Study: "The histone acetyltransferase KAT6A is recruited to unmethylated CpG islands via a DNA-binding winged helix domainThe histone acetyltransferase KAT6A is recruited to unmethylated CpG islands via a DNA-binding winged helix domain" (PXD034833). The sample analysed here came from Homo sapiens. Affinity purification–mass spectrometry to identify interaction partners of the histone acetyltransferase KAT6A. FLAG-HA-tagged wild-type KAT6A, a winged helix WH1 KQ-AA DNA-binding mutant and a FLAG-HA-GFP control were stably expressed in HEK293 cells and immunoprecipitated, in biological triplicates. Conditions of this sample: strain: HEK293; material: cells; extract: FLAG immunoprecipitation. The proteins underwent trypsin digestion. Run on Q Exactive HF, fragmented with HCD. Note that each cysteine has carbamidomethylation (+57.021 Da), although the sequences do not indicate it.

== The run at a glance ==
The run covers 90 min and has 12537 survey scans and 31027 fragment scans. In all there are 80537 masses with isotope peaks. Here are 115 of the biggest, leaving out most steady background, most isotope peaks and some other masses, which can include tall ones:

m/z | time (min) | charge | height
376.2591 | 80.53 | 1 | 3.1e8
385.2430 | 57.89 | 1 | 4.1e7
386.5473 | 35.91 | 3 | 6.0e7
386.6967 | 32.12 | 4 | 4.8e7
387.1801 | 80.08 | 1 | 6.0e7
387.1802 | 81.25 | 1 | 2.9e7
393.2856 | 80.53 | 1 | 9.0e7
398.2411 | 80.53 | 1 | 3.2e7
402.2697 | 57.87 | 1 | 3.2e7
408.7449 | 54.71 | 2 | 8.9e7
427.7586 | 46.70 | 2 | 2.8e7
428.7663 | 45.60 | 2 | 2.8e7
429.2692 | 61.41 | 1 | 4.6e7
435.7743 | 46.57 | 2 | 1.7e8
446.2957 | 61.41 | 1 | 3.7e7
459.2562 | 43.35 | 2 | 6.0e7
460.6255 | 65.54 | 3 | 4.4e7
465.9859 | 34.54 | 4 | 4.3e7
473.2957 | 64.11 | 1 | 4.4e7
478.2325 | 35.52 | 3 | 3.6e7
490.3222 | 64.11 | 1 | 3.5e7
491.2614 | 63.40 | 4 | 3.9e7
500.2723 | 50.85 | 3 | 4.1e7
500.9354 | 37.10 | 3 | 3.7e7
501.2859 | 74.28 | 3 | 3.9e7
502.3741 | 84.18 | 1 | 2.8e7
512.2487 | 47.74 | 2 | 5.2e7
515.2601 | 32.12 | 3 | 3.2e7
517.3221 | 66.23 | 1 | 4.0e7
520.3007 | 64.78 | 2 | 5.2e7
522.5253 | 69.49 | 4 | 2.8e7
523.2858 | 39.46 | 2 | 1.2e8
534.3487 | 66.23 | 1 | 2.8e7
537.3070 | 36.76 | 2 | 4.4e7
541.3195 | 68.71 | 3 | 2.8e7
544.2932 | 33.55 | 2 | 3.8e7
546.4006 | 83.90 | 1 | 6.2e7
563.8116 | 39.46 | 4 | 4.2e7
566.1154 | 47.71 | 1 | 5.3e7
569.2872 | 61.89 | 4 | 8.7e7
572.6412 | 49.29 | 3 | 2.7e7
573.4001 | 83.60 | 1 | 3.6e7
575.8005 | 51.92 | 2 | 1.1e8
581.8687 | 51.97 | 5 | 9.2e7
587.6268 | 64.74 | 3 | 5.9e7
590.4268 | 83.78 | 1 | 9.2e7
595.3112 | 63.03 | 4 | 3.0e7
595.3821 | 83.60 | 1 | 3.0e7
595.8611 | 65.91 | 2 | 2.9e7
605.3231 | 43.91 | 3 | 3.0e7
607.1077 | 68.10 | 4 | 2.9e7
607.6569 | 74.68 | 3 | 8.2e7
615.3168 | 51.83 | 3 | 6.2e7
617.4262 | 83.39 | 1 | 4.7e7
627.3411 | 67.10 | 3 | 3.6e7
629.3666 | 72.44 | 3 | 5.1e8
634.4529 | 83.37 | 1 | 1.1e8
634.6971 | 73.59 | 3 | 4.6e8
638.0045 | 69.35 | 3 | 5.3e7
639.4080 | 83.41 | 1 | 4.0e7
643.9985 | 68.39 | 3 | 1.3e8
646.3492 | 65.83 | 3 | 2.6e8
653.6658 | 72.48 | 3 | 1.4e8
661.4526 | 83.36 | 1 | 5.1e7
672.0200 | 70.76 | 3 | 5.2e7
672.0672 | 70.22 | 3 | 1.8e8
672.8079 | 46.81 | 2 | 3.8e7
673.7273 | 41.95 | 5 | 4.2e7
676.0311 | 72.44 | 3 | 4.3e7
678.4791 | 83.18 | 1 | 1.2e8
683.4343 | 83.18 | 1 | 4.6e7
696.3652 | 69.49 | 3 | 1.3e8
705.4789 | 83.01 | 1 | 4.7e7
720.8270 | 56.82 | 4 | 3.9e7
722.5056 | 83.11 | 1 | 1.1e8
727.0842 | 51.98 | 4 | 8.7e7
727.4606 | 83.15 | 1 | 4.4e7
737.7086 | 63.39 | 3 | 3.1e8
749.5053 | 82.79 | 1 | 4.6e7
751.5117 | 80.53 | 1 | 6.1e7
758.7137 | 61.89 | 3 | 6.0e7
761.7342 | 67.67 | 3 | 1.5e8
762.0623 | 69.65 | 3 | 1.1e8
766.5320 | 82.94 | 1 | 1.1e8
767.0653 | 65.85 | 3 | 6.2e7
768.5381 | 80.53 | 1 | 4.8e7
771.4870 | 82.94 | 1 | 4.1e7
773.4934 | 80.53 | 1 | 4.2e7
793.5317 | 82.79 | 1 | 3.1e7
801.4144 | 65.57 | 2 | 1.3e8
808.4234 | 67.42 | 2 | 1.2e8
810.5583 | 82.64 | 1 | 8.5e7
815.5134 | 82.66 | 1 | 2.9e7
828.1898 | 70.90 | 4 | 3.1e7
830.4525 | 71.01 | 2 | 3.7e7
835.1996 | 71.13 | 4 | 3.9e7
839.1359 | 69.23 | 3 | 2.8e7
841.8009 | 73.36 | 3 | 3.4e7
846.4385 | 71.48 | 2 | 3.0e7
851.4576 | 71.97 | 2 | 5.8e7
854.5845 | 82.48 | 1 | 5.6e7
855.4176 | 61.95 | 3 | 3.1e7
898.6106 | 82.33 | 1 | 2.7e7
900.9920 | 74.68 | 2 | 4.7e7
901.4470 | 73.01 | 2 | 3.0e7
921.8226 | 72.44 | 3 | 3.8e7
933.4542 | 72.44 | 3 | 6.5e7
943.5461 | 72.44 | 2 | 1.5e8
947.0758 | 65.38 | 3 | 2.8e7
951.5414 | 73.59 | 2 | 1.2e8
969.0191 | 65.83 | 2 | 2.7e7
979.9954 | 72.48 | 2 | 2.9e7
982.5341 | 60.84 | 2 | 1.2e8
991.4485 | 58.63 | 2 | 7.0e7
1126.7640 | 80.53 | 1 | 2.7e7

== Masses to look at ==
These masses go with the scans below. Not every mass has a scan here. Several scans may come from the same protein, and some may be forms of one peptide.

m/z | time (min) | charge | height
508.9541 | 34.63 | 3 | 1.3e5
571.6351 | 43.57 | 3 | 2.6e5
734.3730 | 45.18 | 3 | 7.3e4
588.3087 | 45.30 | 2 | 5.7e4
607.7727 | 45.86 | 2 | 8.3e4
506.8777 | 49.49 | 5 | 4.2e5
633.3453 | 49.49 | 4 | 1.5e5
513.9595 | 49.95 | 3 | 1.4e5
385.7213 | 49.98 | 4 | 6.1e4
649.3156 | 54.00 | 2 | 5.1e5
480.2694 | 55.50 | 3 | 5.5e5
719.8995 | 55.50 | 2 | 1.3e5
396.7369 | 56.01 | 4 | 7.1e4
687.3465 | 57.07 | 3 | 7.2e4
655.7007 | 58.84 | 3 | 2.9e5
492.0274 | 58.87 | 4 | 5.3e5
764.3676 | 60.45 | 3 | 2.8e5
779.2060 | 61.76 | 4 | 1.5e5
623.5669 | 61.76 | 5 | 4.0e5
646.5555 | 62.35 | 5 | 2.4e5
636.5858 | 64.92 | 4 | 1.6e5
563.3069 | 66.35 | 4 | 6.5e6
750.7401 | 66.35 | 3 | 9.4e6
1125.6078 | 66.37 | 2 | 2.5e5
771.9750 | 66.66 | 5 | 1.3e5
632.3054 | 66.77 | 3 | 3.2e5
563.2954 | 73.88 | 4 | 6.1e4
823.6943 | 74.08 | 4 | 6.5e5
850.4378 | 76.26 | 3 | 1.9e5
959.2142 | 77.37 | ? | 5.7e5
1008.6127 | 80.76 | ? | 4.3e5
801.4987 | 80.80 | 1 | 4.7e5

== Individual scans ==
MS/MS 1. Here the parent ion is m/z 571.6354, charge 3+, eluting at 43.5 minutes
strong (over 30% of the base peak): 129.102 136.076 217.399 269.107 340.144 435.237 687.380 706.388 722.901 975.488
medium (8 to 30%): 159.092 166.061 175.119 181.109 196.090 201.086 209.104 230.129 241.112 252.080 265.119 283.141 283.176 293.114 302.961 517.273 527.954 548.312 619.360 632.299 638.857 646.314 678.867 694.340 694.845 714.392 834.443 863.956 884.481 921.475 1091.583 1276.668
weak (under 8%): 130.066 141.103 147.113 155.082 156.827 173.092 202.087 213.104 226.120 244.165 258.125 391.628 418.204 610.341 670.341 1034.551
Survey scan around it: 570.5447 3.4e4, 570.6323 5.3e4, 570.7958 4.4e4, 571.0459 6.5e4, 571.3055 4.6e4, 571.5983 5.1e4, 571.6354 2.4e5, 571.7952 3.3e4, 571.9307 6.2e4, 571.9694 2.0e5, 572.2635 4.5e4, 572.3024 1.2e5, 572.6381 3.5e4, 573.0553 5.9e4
Fragment ions:
| m/z | ion |
|---|---|
| 175.119 | y1 |
| 435.237 | y3 |
| 548.312 | y4 |
| 619.360 | y5 |
| 706.388 | y6 |
| 834.443 | y7 |
| 921.475 | y8 |
| 1034.551 | y9 |
| 1091.583 | y10 |
| 610.341 | y11++ |
| 638.857 | y12++ |
| 687.380 | y13++ |
| 722.901 | y14++ |
| 527.954 | y15+++ |
| 269.107 | b2 |
| 340.144 | b3 |
| 418.204 | y3-NH3 |
| 678.867 | y13-NH3++ |
| 714.392 | y14-NH3++ |
| 241.112 | a2 |
| 155.082 | internal PG |
| 181.109 | internal HA-CO |
| 209.104 | internal HA |
| 226.120 | internal APG |
| 283.176 | internal PGK |
| 136.076 | imm Y |
Top hit: MHAPGKGLSQSALPYR, 0.99

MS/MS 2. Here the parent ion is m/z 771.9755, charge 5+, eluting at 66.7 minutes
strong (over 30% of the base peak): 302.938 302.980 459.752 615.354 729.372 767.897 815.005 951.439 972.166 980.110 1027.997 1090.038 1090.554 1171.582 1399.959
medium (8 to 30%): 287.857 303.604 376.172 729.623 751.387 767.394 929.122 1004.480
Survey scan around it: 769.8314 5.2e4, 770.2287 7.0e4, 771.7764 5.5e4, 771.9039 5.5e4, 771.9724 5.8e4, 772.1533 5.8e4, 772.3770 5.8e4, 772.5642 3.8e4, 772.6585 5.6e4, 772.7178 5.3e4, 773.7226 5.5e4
Fragment ions: none
Top hit: unassigned

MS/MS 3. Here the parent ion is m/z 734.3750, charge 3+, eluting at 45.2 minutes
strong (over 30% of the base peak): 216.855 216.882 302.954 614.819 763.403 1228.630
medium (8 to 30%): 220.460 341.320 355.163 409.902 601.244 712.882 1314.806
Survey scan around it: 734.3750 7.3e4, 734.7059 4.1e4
Fragment ions:
| m/z | ion |
|---|---|
| 1228.630 | y12 |
| 614.819 | y12++ |
| 712.882 | y14++ |
| 763.403 | y15++ |
Top hit: ADTTSTVTPVPGQEKGSALEGR, 0.60

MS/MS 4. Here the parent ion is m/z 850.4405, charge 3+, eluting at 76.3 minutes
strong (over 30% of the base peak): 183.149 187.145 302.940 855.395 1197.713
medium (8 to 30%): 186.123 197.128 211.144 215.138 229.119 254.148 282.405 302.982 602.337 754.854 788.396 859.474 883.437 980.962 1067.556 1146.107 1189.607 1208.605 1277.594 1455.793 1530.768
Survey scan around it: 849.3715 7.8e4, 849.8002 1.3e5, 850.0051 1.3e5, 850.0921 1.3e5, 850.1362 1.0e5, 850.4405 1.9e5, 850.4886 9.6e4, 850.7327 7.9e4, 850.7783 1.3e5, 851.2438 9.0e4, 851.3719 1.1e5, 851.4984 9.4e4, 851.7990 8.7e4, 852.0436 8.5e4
Fragment ions:
| m/z | ion |
|---|---|
| 187.145 | y3++ |
| 1197.713 | y10 |
| 1455.793 | y13 |
| 859.474 | y15++ |
| 1067.556 | y18++ |
Top hit: QMGVTEWYVNGSPIDTLREILK, 0.60

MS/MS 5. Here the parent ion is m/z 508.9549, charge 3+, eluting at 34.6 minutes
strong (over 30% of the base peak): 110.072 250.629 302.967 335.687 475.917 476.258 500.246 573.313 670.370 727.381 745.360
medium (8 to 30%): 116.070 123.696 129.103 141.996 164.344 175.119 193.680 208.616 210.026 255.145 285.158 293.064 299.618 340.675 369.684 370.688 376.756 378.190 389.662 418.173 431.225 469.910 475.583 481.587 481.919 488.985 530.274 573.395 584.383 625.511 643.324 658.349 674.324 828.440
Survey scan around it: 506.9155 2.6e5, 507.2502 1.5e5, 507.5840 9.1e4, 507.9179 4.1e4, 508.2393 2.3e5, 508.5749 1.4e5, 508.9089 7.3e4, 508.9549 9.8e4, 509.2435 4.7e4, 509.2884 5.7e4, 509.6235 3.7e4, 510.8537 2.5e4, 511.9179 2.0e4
Fragment ions:
| m/z | ion |
|---|---|
| 175.119 | y1 |
| 208.616 | y4++ |
| 530.274 | y6 |
| 674.324 | y8 |
| 745.360 | y9 |
| 129.103 | b2++ |
| 584.383 | b5 |
Top hit: KKLVDPVAGSGGPGSR, 0.90

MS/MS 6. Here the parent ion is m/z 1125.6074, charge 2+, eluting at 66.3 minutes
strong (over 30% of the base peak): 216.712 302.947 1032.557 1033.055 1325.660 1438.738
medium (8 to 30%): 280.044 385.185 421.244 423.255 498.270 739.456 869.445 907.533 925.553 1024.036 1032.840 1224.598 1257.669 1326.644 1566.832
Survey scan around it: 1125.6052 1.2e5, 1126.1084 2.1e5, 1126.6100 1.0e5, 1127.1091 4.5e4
Fragment ions:
| m/z | ion |
|---|---|
| 423.255 | y3 |
| 907.533 | y7 |
| 1224.598 | y10 |
| 1325.660 | y11 |
| 1438.738 | y12 |
| 1566.832 | y13 |
| 1032.557 | y17++ |
| 925.553 | b8 |
| 1024.036 | y17-NH3++ |
| 1326.644 | b12-NH3 |
| 385.185 | internal PTW |
| 498.270 | internal PTWL |
| 1033.055 | y17++ isotope |
Top hit: SVPTWLKLTSDDVKEQIYK, 0.90

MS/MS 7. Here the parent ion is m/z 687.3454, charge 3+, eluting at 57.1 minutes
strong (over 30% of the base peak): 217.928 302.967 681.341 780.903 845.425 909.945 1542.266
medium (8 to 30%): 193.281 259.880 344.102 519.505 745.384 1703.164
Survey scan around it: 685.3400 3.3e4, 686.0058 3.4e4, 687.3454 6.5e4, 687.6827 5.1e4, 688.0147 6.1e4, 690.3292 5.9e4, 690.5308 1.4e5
Fragment ions:
| m/z | ion |
|---|---|
| 745.384 | y13++ |
| 780.903 | y14++ |
| 845.425 | y15++ |
| 909.945 | y16++ |
| 681.341 | prec-H2O+++ |
Top hit: QLEEANDLLRTESDTAVR, 0.60

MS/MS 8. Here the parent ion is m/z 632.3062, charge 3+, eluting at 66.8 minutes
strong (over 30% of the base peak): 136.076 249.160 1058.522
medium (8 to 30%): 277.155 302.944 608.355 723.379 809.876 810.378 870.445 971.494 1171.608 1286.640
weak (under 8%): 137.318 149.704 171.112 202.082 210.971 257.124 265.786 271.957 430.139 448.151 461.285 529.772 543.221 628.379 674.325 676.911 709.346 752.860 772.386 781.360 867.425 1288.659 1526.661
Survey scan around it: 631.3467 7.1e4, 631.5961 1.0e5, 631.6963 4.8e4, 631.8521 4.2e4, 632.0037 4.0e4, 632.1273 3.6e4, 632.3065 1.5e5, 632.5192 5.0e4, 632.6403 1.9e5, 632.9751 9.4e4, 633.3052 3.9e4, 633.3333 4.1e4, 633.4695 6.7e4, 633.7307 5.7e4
Fragment ions:
| m/z | ion |
|---|---|
| 461.285 | y4 |
| 608.355 | y5 |
| 723.379 | y6 |
| 870.445 | y7 |
| 971.494 | y8 |
| 1058.522 | y9 |
| 529.772 | y9++ |
| 1171.608 | y10 |
| 1286.640 | y11 |
| 709.346 | y12++ |
| 752.860 | y13++ |
| 781.360 | y14++ |
| 809.876 | y15++ |
| 277.155 | b2 |
| 249.160 | a2 |
| 171.112 | internal LG |
| 202.082 | internal GGS |
| 136.076 | imm Y |
| 810.378 | y15++ isotope |
Top hit: YLGGSMDLSTFDFRTGK, 0.99

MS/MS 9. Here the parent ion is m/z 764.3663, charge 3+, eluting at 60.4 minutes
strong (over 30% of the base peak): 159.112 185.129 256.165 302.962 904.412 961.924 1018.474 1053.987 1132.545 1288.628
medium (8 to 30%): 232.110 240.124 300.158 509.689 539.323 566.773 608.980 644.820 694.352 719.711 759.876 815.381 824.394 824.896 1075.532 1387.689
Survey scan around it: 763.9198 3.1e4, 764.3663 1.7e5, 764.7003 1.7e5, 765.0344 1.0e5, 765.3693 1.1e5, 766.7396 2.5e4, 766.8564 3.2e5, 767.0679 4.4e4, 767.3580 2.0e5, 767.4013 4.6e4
Fragment ions:
| m/z | ion |
|---|---|
| 1075.532 | y10 |
| 1132.545 | y11 |
| 566.773 | y11++ |
| 1288.628 | y13 |
| 644.820 | y13++ |
| 1387.689 | y14 |
| 694.352 | y14++ |
| 759.876 | y15++ |
| 824.394 | y16++ |
| 904.412 | y17++ |
| 961.924 | y18++ |
| 1018.474 | y19++ |
| 1053.987 | y20++ |
| 185.129 | b2 |
| 256.165 | b3 |
| 815.381 | y16-H2O++ |
| 300.158 | internal ALD |
| 824.896 | y16++ isotope |
Top hit: ALALDCEMVGVGPKGEESMAAR, 0.90

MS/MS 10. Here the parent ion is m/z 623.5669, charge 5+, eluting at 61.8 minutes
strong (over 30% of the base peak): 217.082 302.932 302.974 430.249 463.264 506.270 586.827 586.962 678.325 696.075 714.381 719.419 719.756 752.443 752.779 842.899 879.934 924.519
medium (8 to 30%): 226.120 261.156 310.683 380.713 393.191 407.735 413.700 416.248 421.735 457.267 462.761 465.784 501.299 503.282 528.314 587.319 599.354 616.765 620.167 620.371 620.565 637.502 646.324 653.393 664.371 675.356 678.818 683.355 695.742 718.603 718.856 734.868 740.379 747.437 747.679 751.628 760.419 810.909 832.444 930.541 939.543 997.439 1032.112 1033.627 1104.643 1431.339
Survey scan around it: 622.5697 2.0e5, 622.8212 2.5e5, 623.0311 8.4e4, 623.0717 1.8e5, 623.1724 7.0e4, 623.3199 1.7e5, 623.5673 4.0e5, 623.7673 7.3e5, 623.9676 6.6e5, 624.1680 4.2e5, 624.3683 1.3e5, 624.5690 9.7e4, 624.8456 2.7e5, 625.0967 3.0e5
Fragment ions:
| m/z | ion |
|---|---|
| 261.156 | y2 |
| 528.314 | y5 |
| 599.354 | y6 |
| 714.381 | y7 |
| 924.519 | y9 |
| 462.761 | y9++ |
| 930.541 | y18++ |
| 695.742 | y21+++ |
| 719.419 | y22+++ |
| 752.443 | y23+++ |
| 503.282 | b5 |
| 760.419 | b7 |
| 380.713 | b7++ |
| 430.249 | b8++ |
| 939.543 | b19++ |
| 421.735 | b8-NH3++ |
| 620.167 | prec-NH3^5 |
| 226.120 | internal GAP |
| 416.248 | internal SSLK |
| 463.264 | y9++ isotope |
| 620.371 | prec-NH3^5 isotope |
| 696.075 | y21+++ isotope |
| 719.756 | y22+++ isotope |
| 752.779 | y23+++ isotope |
Top hit: KSSSLKEVVAGAPRPGLLSLAKPLDAPAVNK, 0.90

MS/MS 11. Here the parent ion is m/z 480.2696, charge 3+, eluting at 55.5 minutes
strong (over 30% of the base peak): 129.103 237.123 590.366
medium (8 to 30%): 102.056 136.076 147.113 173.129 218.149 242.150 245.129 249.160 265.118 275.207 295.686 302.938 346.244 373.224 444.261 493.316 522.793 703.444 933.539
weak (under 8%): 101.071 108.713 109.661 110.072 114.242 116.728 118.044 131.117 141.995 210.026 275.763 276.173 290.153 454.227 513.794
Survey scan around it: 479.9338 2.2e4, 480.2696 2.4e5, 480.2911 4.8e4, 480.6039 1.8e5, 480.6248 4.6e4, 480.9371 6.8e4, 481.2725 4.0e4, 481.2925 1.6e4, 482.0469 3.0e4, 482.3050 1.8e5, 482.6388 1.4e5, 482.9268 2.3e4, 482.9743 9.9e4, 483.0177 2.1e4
Fragment ions:
| m/z | ion |
|---|---|
| 147.113 | y1 |
| 218.149 | y2 |
| 346.244 | y3 |
| 493.316 | y4 |
| 590.366 | y5 |
| 295.686 | y5++ |
| 703.444 | y6 |
| 933.539 | y8 |
| 265.118 | b2 |
| 129.103 | y1-H2O |
| 522.793 | y9-NH3++ |
| 237.123 | a2 |
| 242.150 | internal IQ |
| 245.129 | internal PF |
| 276.173 | internal FK |
| 373.224 | internal PFK |
| 444.261 | internal PFKA |
| 101.071 | imm Q |
| 102.056 | imm E |
| 136.076 | imm Y |
Top hit: TYIQTELPFKAK, 0.99

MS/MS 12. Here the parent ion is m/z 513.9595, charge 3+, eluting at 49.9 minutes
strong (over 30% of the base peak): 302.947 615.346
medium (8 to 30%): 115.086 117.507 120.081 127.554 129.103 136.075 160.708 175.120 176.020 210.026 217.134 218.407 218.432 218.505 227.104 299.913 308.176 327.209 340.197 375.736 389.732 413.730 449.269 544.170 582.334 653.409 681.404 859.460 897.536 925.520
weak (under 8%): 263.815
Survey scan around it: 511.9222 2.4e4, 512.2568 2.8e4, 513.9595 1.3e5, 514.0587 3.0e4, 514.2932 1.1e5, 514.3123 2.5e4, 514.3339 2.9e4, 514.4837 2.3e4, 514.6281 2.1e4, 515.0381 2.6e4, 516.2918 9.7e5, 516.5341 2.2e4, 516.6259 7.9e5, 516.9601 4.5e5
Fragment ions:
| m/z | ion |
|---|---|
| 175.120 | y1 |
| 615.346 | y5 |
| 308.176 | y5++ |
| 859.460 | y7 |
| 582.334 | b5 |
| 681.404 | b6 |
| 389.732 | b7++ |
| 925.520 | b8 |
| 653.409 | a6 |
| 227.104 | internal PE |
| 120.081 | imm F |
Top hit: AKRPEVPFPEITR, 0.90

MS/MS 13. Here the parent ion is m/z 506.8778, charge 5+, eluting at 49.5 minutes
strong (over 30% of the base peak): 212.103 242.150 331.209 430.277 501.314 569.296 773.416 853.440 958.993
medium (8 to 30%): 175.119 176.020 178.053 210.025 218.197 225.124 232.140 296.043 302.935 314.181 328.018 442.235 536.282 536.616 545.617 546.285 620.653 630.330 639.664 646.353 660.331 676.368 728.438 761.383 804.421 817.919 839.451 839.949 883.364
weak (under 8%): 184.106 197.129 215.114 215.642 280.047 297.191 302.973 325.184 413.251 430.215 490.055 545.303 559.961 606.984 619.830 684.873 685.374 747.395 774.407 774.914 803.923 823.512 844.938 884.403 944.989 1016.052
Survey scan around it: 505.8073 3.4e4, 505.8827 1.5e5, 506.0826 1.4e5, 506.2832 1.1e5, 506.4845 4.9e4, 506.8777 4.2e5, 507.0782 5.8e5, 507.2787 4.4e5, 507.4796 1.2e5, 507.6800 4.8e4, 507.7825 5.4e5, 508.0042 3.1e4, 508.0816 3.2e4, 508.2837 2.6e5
Fragment ions:
| m/z | ion |
|---|---|
| 175.119 | y1 |
| 232.140 | y2 |
| 331.209 | y3 |
| 430.277 | y4 |
| 215.642 | y4++ |
| 501.314 | y5 |
| 728.438 | y8 |
| 413.251 | y9++ |
| 883.364 | b9 |
| 761.383 | b15++ |
| 817.919 | b16++ |
| 545.617 | b16+++ |
| 853.440 | b17++ |
| 569.296 | b17+++ |
| 620.653 | b19+++ |
| 958.993 | b20++ |
| 639.664 | b20+++ |
| 215.114 | y2-NH3 |
| 314.181 | y3-NH3 |
| 212.103 | internal PGG |
| 242.150 | internal GLA |
| 325.184 | internal PGGL |
Top hit: SAGHGRDSDKRPSLGLAPGGLAVVGR, 0.90

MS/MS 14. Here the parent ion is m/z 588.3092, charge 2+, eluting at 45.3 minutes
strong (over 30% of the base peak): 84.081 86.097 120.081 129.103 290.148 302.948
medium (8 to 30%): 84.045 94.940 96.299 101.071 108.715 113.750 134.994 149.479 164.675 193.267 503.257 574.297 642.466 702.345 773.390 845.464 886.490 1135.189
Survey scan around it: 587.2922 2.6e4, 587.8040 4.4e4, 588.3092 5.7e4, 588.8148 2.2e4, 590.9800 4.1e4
Fragment ions:
| m/z | ion |
|---|---|
| 503.257 | y5 |
| 574.297 | y6 |
| 702.345 | y7 |
| 773.390 | y8 |
| 886.490 | y9 |
| 290.148 | b3 |
| 84.045 | imm Q-NH3 |
| 86.097 | imm L/I |
| 101.071 | imm Q |
| 120.081 | imm F |
Top hit: AAFLAQAPSGSR, 0.90

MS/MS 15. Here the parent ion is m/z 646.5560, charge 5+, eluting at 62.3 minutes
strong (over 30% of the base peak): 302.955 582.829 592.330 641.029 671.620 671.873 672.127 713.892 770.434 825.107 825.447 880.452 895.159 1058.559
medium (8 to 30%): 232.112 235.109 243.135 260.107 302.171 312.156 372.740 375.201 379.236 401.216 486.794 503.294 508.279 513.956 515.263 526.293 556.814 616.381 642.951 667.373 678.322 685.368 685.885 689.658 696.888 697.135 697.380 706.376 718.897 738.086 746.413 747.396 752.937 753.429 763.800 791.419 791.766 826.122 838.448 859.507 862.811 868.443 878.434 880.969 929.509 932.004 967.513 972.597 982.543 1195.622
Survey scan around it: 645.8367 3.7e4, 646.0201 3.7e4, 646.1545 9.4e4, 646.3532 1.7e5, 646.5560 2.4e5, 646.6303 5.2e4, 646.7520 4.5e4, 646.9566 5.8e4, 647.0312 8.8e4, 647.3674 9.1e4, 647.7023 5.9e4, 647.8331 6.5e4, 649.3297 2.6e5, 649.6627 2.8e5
Fragment ions:
| m/z | ion |
|---|---|
| 556.814 | y9++ |
| 592.330 | y10++ |
| 685.368 | y12++ |
| 713.892 | y13++ |
| 770.434 | y14++ |
| 513.956 | y14+++ |
| 1058.559 | y20++ |
| 791.419 | y23+++ |
| 825.107 | y24+++ |
| 862.811 | y25+++ |
| 895.159 | y26+++ |
| 243.135 | b2 |
| 929.509 | b19++ |
| 312.156 | b3-H2O |
| 526.293 | b5-H2O |
| 302.171 | a3 |
| 825.447 | y24+++ isotope |
Top hit: ELSLTPITGAKPSATGYLGSVAAKRPLQEDR as its M+2 isotope, 0.90

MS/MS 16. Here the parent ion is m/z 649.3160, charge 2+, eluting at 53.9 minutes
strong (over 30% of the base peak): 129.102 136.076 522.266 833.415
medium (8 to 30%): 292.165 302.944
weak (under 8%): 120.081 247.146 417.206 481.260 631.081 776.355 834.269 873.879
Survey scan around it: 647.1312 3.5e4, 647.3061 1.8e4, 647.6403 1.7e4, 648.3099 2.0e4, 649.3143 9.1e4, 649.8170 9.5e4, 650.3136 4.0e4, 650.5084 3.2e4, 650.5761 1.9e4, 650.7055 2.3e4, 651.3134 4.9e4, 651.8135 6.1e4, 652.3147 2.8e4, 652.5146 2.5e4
Fragment ions:
| m/z | ion |
|---|---|
| 522.266 | y4 |
| 776.355 | b7 |
Top hit: KTIGECSM(ox)SLR, 0.60

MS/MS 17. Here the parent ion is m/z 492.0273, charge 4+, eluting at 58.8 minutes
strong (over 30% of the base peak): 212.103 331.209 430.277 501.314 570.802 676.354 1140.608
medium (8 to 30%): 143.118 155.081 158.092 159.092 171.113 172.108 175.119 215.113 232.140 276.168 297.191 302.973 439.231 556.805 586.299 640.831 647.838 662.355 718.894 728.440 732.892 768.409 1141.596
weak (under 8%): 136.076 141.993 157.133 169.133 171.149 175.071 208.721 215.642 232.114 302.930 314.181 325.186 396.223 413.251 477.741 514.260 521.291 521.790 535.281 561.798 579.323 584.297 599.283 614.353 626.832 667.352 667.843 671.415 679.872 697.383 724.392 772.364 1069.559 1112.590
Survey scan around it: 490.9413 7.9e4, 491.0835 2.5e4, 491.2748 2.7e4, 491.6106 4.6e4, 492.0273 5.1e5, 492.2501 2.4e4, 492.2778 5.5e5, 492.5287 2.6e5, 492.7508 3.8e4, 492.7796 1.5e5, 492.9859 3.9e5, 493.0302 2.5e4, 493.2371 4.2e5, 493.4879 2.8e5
Against scan 13, the neutral mass is about 565.27 Da lighter. Shared peaks include scan 13's y1, y2, y3, y4, y4++, y5, y8 and y9++. Shifted by that mass, divided by the ion's charge: that scan's b16++ to 535.281 (b10++ here), b17++ to 570.802 (b11++ here), b20++ to 676.354 (b14++ here).
Fragment ions:
| m/z | ion |
|---|---|
| 175.119 | y1 |
| 232.140 | y2 |
| 331.209 | y3 |
| 430.277 | y4 |
| 215.642 | y4++ |
| 501.314 | y5 |
| 671.415 | y7 |
| 728.440 | y8 |
| 413.251 | y9++ |
| 1069.559 | b10 |
| 535.281 | b10++ |
| 1140.608 | b11 |
| 570.802 | b11++ |
| 647.838 | b13++ |
| 676.354 | b14++ |
| 732.892 | b15++ |
| 768.409 | b16++ |
| 158.092 | y1-NH3 |
| 215.113 | y2-NH3 |
| 314.181 | y3-NH3 |
| 561.798 | b11-H2O++ |
| 667.352 | b14-H2O++ |
| 667.843 | b14-NH3++ |
| 175.071 | a2 |
| 143.118 | internal LG-CO |
| 155.081 | internal PG |
| 171.113 | internal LG |
| 212.103 | internal PGG |
| 325.186 | internal PGGL |
| 396.223 | internal PGGLA |
Top hit: DSDKRPSLGLAPGGLAVVGR, 0.99

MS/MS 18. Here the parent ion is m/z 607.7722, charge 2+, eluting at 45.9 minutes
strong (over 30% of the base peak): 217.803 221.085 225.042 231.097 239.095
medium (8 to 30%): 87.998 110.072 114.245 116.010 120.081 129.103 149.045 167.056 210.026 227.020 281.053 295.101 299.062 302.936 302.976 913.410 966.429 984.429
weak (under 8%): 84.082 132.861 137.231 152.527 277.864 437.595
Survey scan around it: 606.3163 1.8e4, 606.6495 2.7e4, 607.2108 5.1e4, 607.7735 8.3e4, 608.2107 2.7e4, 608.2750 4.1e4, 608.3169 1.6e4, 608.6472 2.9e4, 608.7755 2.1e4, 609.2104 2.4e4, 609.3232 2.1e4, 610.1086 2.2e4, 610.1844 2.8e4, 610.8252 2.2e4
Fragment ions:
| m/z | ion |
|---|---|
| 231.097 | y2 |
| 913.410 | b8 |
| 984.429 | b9 |
| 966.429 | b9-H2O |
| 110.072 | imm H |
Top hit: MEIHTVSDAPD, 0.60

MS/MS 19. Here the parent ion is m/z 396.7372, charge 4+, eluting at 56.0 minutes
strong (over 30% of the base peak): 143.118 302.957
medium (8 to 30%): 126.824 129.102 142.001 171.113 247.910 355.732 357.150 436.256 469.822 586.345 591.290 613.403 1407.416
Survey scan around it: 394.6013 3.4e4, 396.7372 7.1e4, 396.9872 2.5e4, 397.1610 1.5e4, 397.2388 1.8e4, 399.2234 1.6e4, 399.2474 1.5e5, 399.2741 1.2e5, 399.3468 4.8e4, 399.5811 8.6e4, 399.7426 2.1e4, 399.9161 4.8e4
Fragment ions:
| m/z | ion |
|---|---|
| 613.403 | y6 |
| 355.732 | y7++ |
| 171.113 | b2 |
| 591.290 | b6 |
| 129.102 | y1-H2O |
| 143.118 | a2 |
| 436.256 | internal PPGLA |
Top hit: GLPDAHLGLPPGLAKK, 0.90

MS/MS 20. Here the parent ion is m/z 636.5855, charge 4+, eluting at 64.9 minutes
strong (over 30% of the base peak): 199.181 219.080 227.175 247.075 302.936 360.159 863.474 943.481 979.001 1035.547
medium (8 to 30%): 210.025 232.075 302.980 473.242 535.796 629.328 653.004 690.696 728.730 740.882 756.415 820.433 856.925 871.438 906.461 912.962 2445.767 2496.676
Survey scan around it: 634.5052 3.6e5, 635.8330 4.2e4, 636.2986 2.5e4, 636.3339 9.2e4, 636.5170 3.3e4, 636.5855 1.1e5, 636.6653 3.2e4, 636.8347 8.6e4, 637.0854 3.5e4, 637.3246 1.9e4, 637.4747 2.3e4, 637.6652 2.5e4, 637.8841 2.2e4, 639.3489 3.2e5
Fragment ions:
| m/z | ion |
|---|---|
| 863.474 | y14++ |
| 943.481 | y15++ |
| 629.328 | y15+++ |
| 979.001 | y16++ |
| 653.004 | y16+++ |
| 1035.547 | y17++ |
| 690.696 | y17+++ |
| 247.075 | b2 |
| 360.159 | b3 |
| 473.242 | b4 |
| 219.080 | a2 |
| 199.181 | internal LL-CO |
| 227.175 | internal LL |
| 232.075 | internal AC |
Top hit: DMLLLACSQDEQKKWVTHLVK as its M+1 isotope, 0.90

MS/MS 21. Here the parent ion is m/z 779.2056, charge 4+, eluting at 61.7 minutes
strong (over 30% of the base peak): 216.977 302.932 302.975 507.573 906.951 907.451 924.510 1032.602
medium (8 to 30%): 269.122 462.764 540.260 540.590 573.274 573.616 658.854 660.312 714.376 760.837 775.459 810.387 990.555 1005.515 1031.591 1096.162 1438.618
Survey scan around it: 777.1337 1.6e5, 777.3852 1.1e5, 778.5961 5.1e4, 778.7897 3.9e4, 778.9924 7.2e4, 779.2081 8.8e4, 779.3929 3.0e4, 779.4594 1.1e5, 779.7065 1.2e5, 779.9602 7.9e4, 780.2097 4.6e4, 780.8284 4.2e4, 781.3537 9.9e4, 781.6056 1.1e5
The same neutral mass as scan 10, in a different charge state and at about the same time. Recurring here: scan 10's y7, y9 and y9++.
Fragment ions:
| m/z | ion |
|---|---|
| 714.376 | y7 |
| 924.510 | y9 |
| 462.764 | y9++ |
| 775.459 | y15++ |
| 1031.591 | b21++ |
Top hit: KSSSLKEVVAGAPRPGLLSLAKPLDAPAVNK, 0.60

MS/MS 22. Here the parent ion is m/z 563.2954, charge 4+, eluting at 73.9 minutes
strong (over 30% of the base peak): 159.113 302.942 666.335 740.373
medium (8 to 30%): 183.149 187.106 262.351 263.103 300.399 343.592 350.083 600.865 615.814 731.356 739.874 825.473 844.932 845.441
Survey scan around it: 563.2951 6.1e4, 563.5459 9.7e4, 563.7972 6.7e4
Fragment ions:
| m/z | ion |
|---|---|
| 825.473 | y7 |
| 615.814 | y10++ |
| 666.335 | y11++ |
| 739.874 | y12++ |
| 844.932 | y14++ |
| 187.106 | b2 |
| 731.356 | y12-NH3++ |
| 159.113 | a2 |
| 263.103 | internal FD |
| 740.373 | y12++ isotope |
| 845.441 | y14++ isotope |
Top hit: SVFDIPIFTEEFLNHSKAR, 0.90

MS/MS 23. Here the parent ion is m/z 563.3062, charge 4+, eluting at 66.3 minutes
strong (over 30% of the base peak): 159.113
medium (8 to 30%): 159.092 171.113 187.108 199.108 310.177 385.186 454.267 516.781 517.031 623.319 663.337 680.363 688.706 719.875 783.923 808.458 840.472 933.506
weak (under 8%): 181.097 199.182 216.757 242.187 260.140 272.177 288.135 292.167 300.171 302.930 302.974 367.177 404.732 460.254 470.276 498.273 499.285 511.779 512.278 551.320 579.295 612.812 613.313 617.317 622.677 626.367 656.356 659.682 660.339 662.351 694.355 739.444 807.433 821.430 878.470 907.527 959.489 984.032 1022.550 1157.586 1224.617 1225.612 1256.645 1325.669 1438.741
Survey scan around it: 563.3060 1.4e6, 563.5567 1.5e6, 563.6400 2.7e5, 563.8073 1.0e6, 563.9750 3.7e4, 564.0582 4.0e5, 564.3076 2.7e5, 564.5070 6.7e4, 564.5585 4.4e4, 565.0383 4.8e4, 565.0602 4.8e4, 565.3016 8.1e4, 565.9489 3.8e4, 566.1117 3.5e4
The same neutral mass as scan 6, at another charge and at about the same time. Recurring here: scan 6's y7, y10, y11 and y12.
Fragment ions:
| m/z | ion |
|---|---|
| 310.177 | y2 |
| 551.320 | y4 |
| 680.363 | y5 |
| 808.458 | y6 |
| 404.732 | y6++ |
| 907.527 | y7 |
| 454.267 | y7++ |
| 1022.550 | y8 |
| 511.779 | y8++ |
| 1224.617 | y10 |
| 612.812 | y10++ |
| 1325.669 | y11 |
| 663.337 | y11++ |
| 1438.741 | y12 |
| 719.875 | y12++ |
| 783.923 | y13++ |
| 840.472 | y14++ |
| 933.506 | y15++ |
| 622.677 | y15+++ |
| 984.032 | y16++ |
| 656.356 | y16+++ |
| 688.706 | y17+++ |
| 516.781 | y17++++ |
| 187.108 | b2 |
| 292.167 | y2-H2O |
| 662.351 | y5-H2O |
| 159.113 | a2 |
| 171.113 | internal PT-CO |
| 181.097 | internal PT-H2O |
| 199.108 | internal PT |
| 242.187 | internal LK |
| 260.140 | internal TW-CO |
| 272.177 | internal WL-CO |
| 288.135 | internal TW |
| 300.171 | internal WL |
| 367.177 | internal PTW-H2O |
| 385.186 | internal PTW |
| 498.273 | internal PTWL |
| 499.285 | internal KEQI |
| 626.367 | internal PTWLK |
| 159.092 | imm W |
| 517.031 | y17++++ isotope |
| 613.313 | y10++ isotope |
| 1225.612 | y10 isotope |
Top hit: SVPTWLKLTSDDVKEQIYK, 0.99
Probable co-eluting peptide: IINEPTAAAIAYGLDR/3 at m/z 563.31, with y4 460.254, y5 623.319, y6 694.355, y7 807.433, y8 878.470

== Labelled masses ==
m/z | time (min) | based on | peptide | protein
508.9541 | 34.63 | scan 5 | KKLVDPVAGSGGPGSR | CD2BP2
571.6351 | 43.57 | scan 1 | MHAPGKGLSQSALPYR | RPS13
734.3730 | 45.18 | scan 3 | ADTTSTVTPVPGQEKGSALEGR (uncertain) | EHMT1, if the peptide is right
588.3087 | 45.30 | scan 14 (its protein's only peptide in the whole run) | AAFLAQAPSGSR | ZNF696 (rests on one peptide)
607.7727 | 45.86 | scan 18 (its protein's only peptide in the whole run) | MEIHTVSDAPD (uncertain) | ZBTB34, if the peptide is right (rests on one peptide)
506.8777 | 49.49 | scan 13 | SAGHGRDSDKRPSLGLAPGGLAVVGR | WIZ
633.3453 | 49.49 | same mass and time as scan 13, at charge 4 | SAGHGRDSDKRPSLGLAPGGLAVVGR | WIZ
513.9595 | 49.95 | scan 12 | AKRPEVPFPEITR | HMG20A
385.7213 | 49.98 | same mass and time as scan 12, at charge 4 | AKRPEVPFPEITR | HMG20A
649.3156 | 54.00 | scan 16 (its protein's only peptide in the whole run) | KTIGECSM(ox)SLR (uncertain) | TC2N, if the peptide is right (rests on one peptide)
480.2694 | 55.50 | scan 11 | TYIQTELPFKAK | WIZ
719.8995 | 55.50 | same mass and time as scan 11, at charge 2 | TYIQTELPFKAK | WIZ
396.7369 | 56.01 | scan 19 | GLPDAHLGLPPGLAKK | WIZ
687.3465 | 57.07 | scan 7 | QLEEANDLLRTESDTAVR (uncertain) | ROCK1, if the peptide is right
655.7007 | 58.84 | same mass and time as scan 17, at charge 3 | DSDKRPSLGLAPGGLAVVGR | WIZ
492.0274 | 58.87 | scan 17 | DSDKRPSLGLAPGGLAVVGR | WIZ
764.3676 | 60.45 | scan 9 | ALALDCEMVGVGPKGEESMAAR | REXO4
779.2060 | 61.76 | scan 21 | KSSSLKEVVAGAPRPGLLSLAKPLDAPAVNK (uncertain) | WIZ, if the peptide is right
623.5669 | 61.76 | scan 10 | KSSSLKEVVAGAPRPGLLSLAKPLDAPAVNK | WIZ
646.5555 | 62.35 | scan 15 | ELSLTPITGAKPSATGYLGSVAAKRPLQEDR as its M+2 isotope | WIZ
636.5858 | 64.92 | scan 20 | DMLLLACSQDEQKKWVTHLVK as its M+1 isotope | ROCK1
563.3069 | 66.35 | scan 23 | SVPTWLKLTSDDVKEQIYK | RPS13
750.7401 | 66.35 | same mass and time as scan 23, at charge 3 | SVPTWLKLTSDDVKEQIYK | RPS13
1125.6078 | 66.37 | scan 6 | SVPTWLKLTSDDVKEQIYK | RPS13
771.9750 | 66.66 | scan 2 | not assigned | -
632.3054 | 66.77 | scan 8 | YLGGSMDLSTFDFRTGK | MBD3
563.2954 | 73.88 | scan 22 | SVFDIPIFTEEFLNHSKAR | HMG20A
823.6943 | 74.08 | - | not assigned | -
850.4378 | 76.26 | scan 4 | QMGVTEWYVNGSPIDTLREILK (uncertain) | WIZ, if the peptide is right
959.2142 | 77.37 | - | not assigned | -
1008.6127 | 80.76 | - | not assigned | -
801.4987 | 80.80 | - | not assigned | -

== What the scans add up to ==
- Scans 1, 6 and 23: 2 peptides of Small ribosomal subunit protein uS15 (RPS13, P62277). These scans cover residues 4-19 and 21-39 of its 151 residues.
- Scans 10, 11, 13, 15, 17 and 19: 6 peptides of Protein Wiz (WIZ, O95785). These scans cover residues 919-964, 1333-1363, 1373-1384 and 1468-1493 of its 1651 residues. Scans 4 and 21 may belong here too.
- Scans 12 and 22: 2 peptides of High mobility group protein 20A (HMG20A, Q9NP66). These scans cover residues 123-135 and 214-232 of its 347 residues.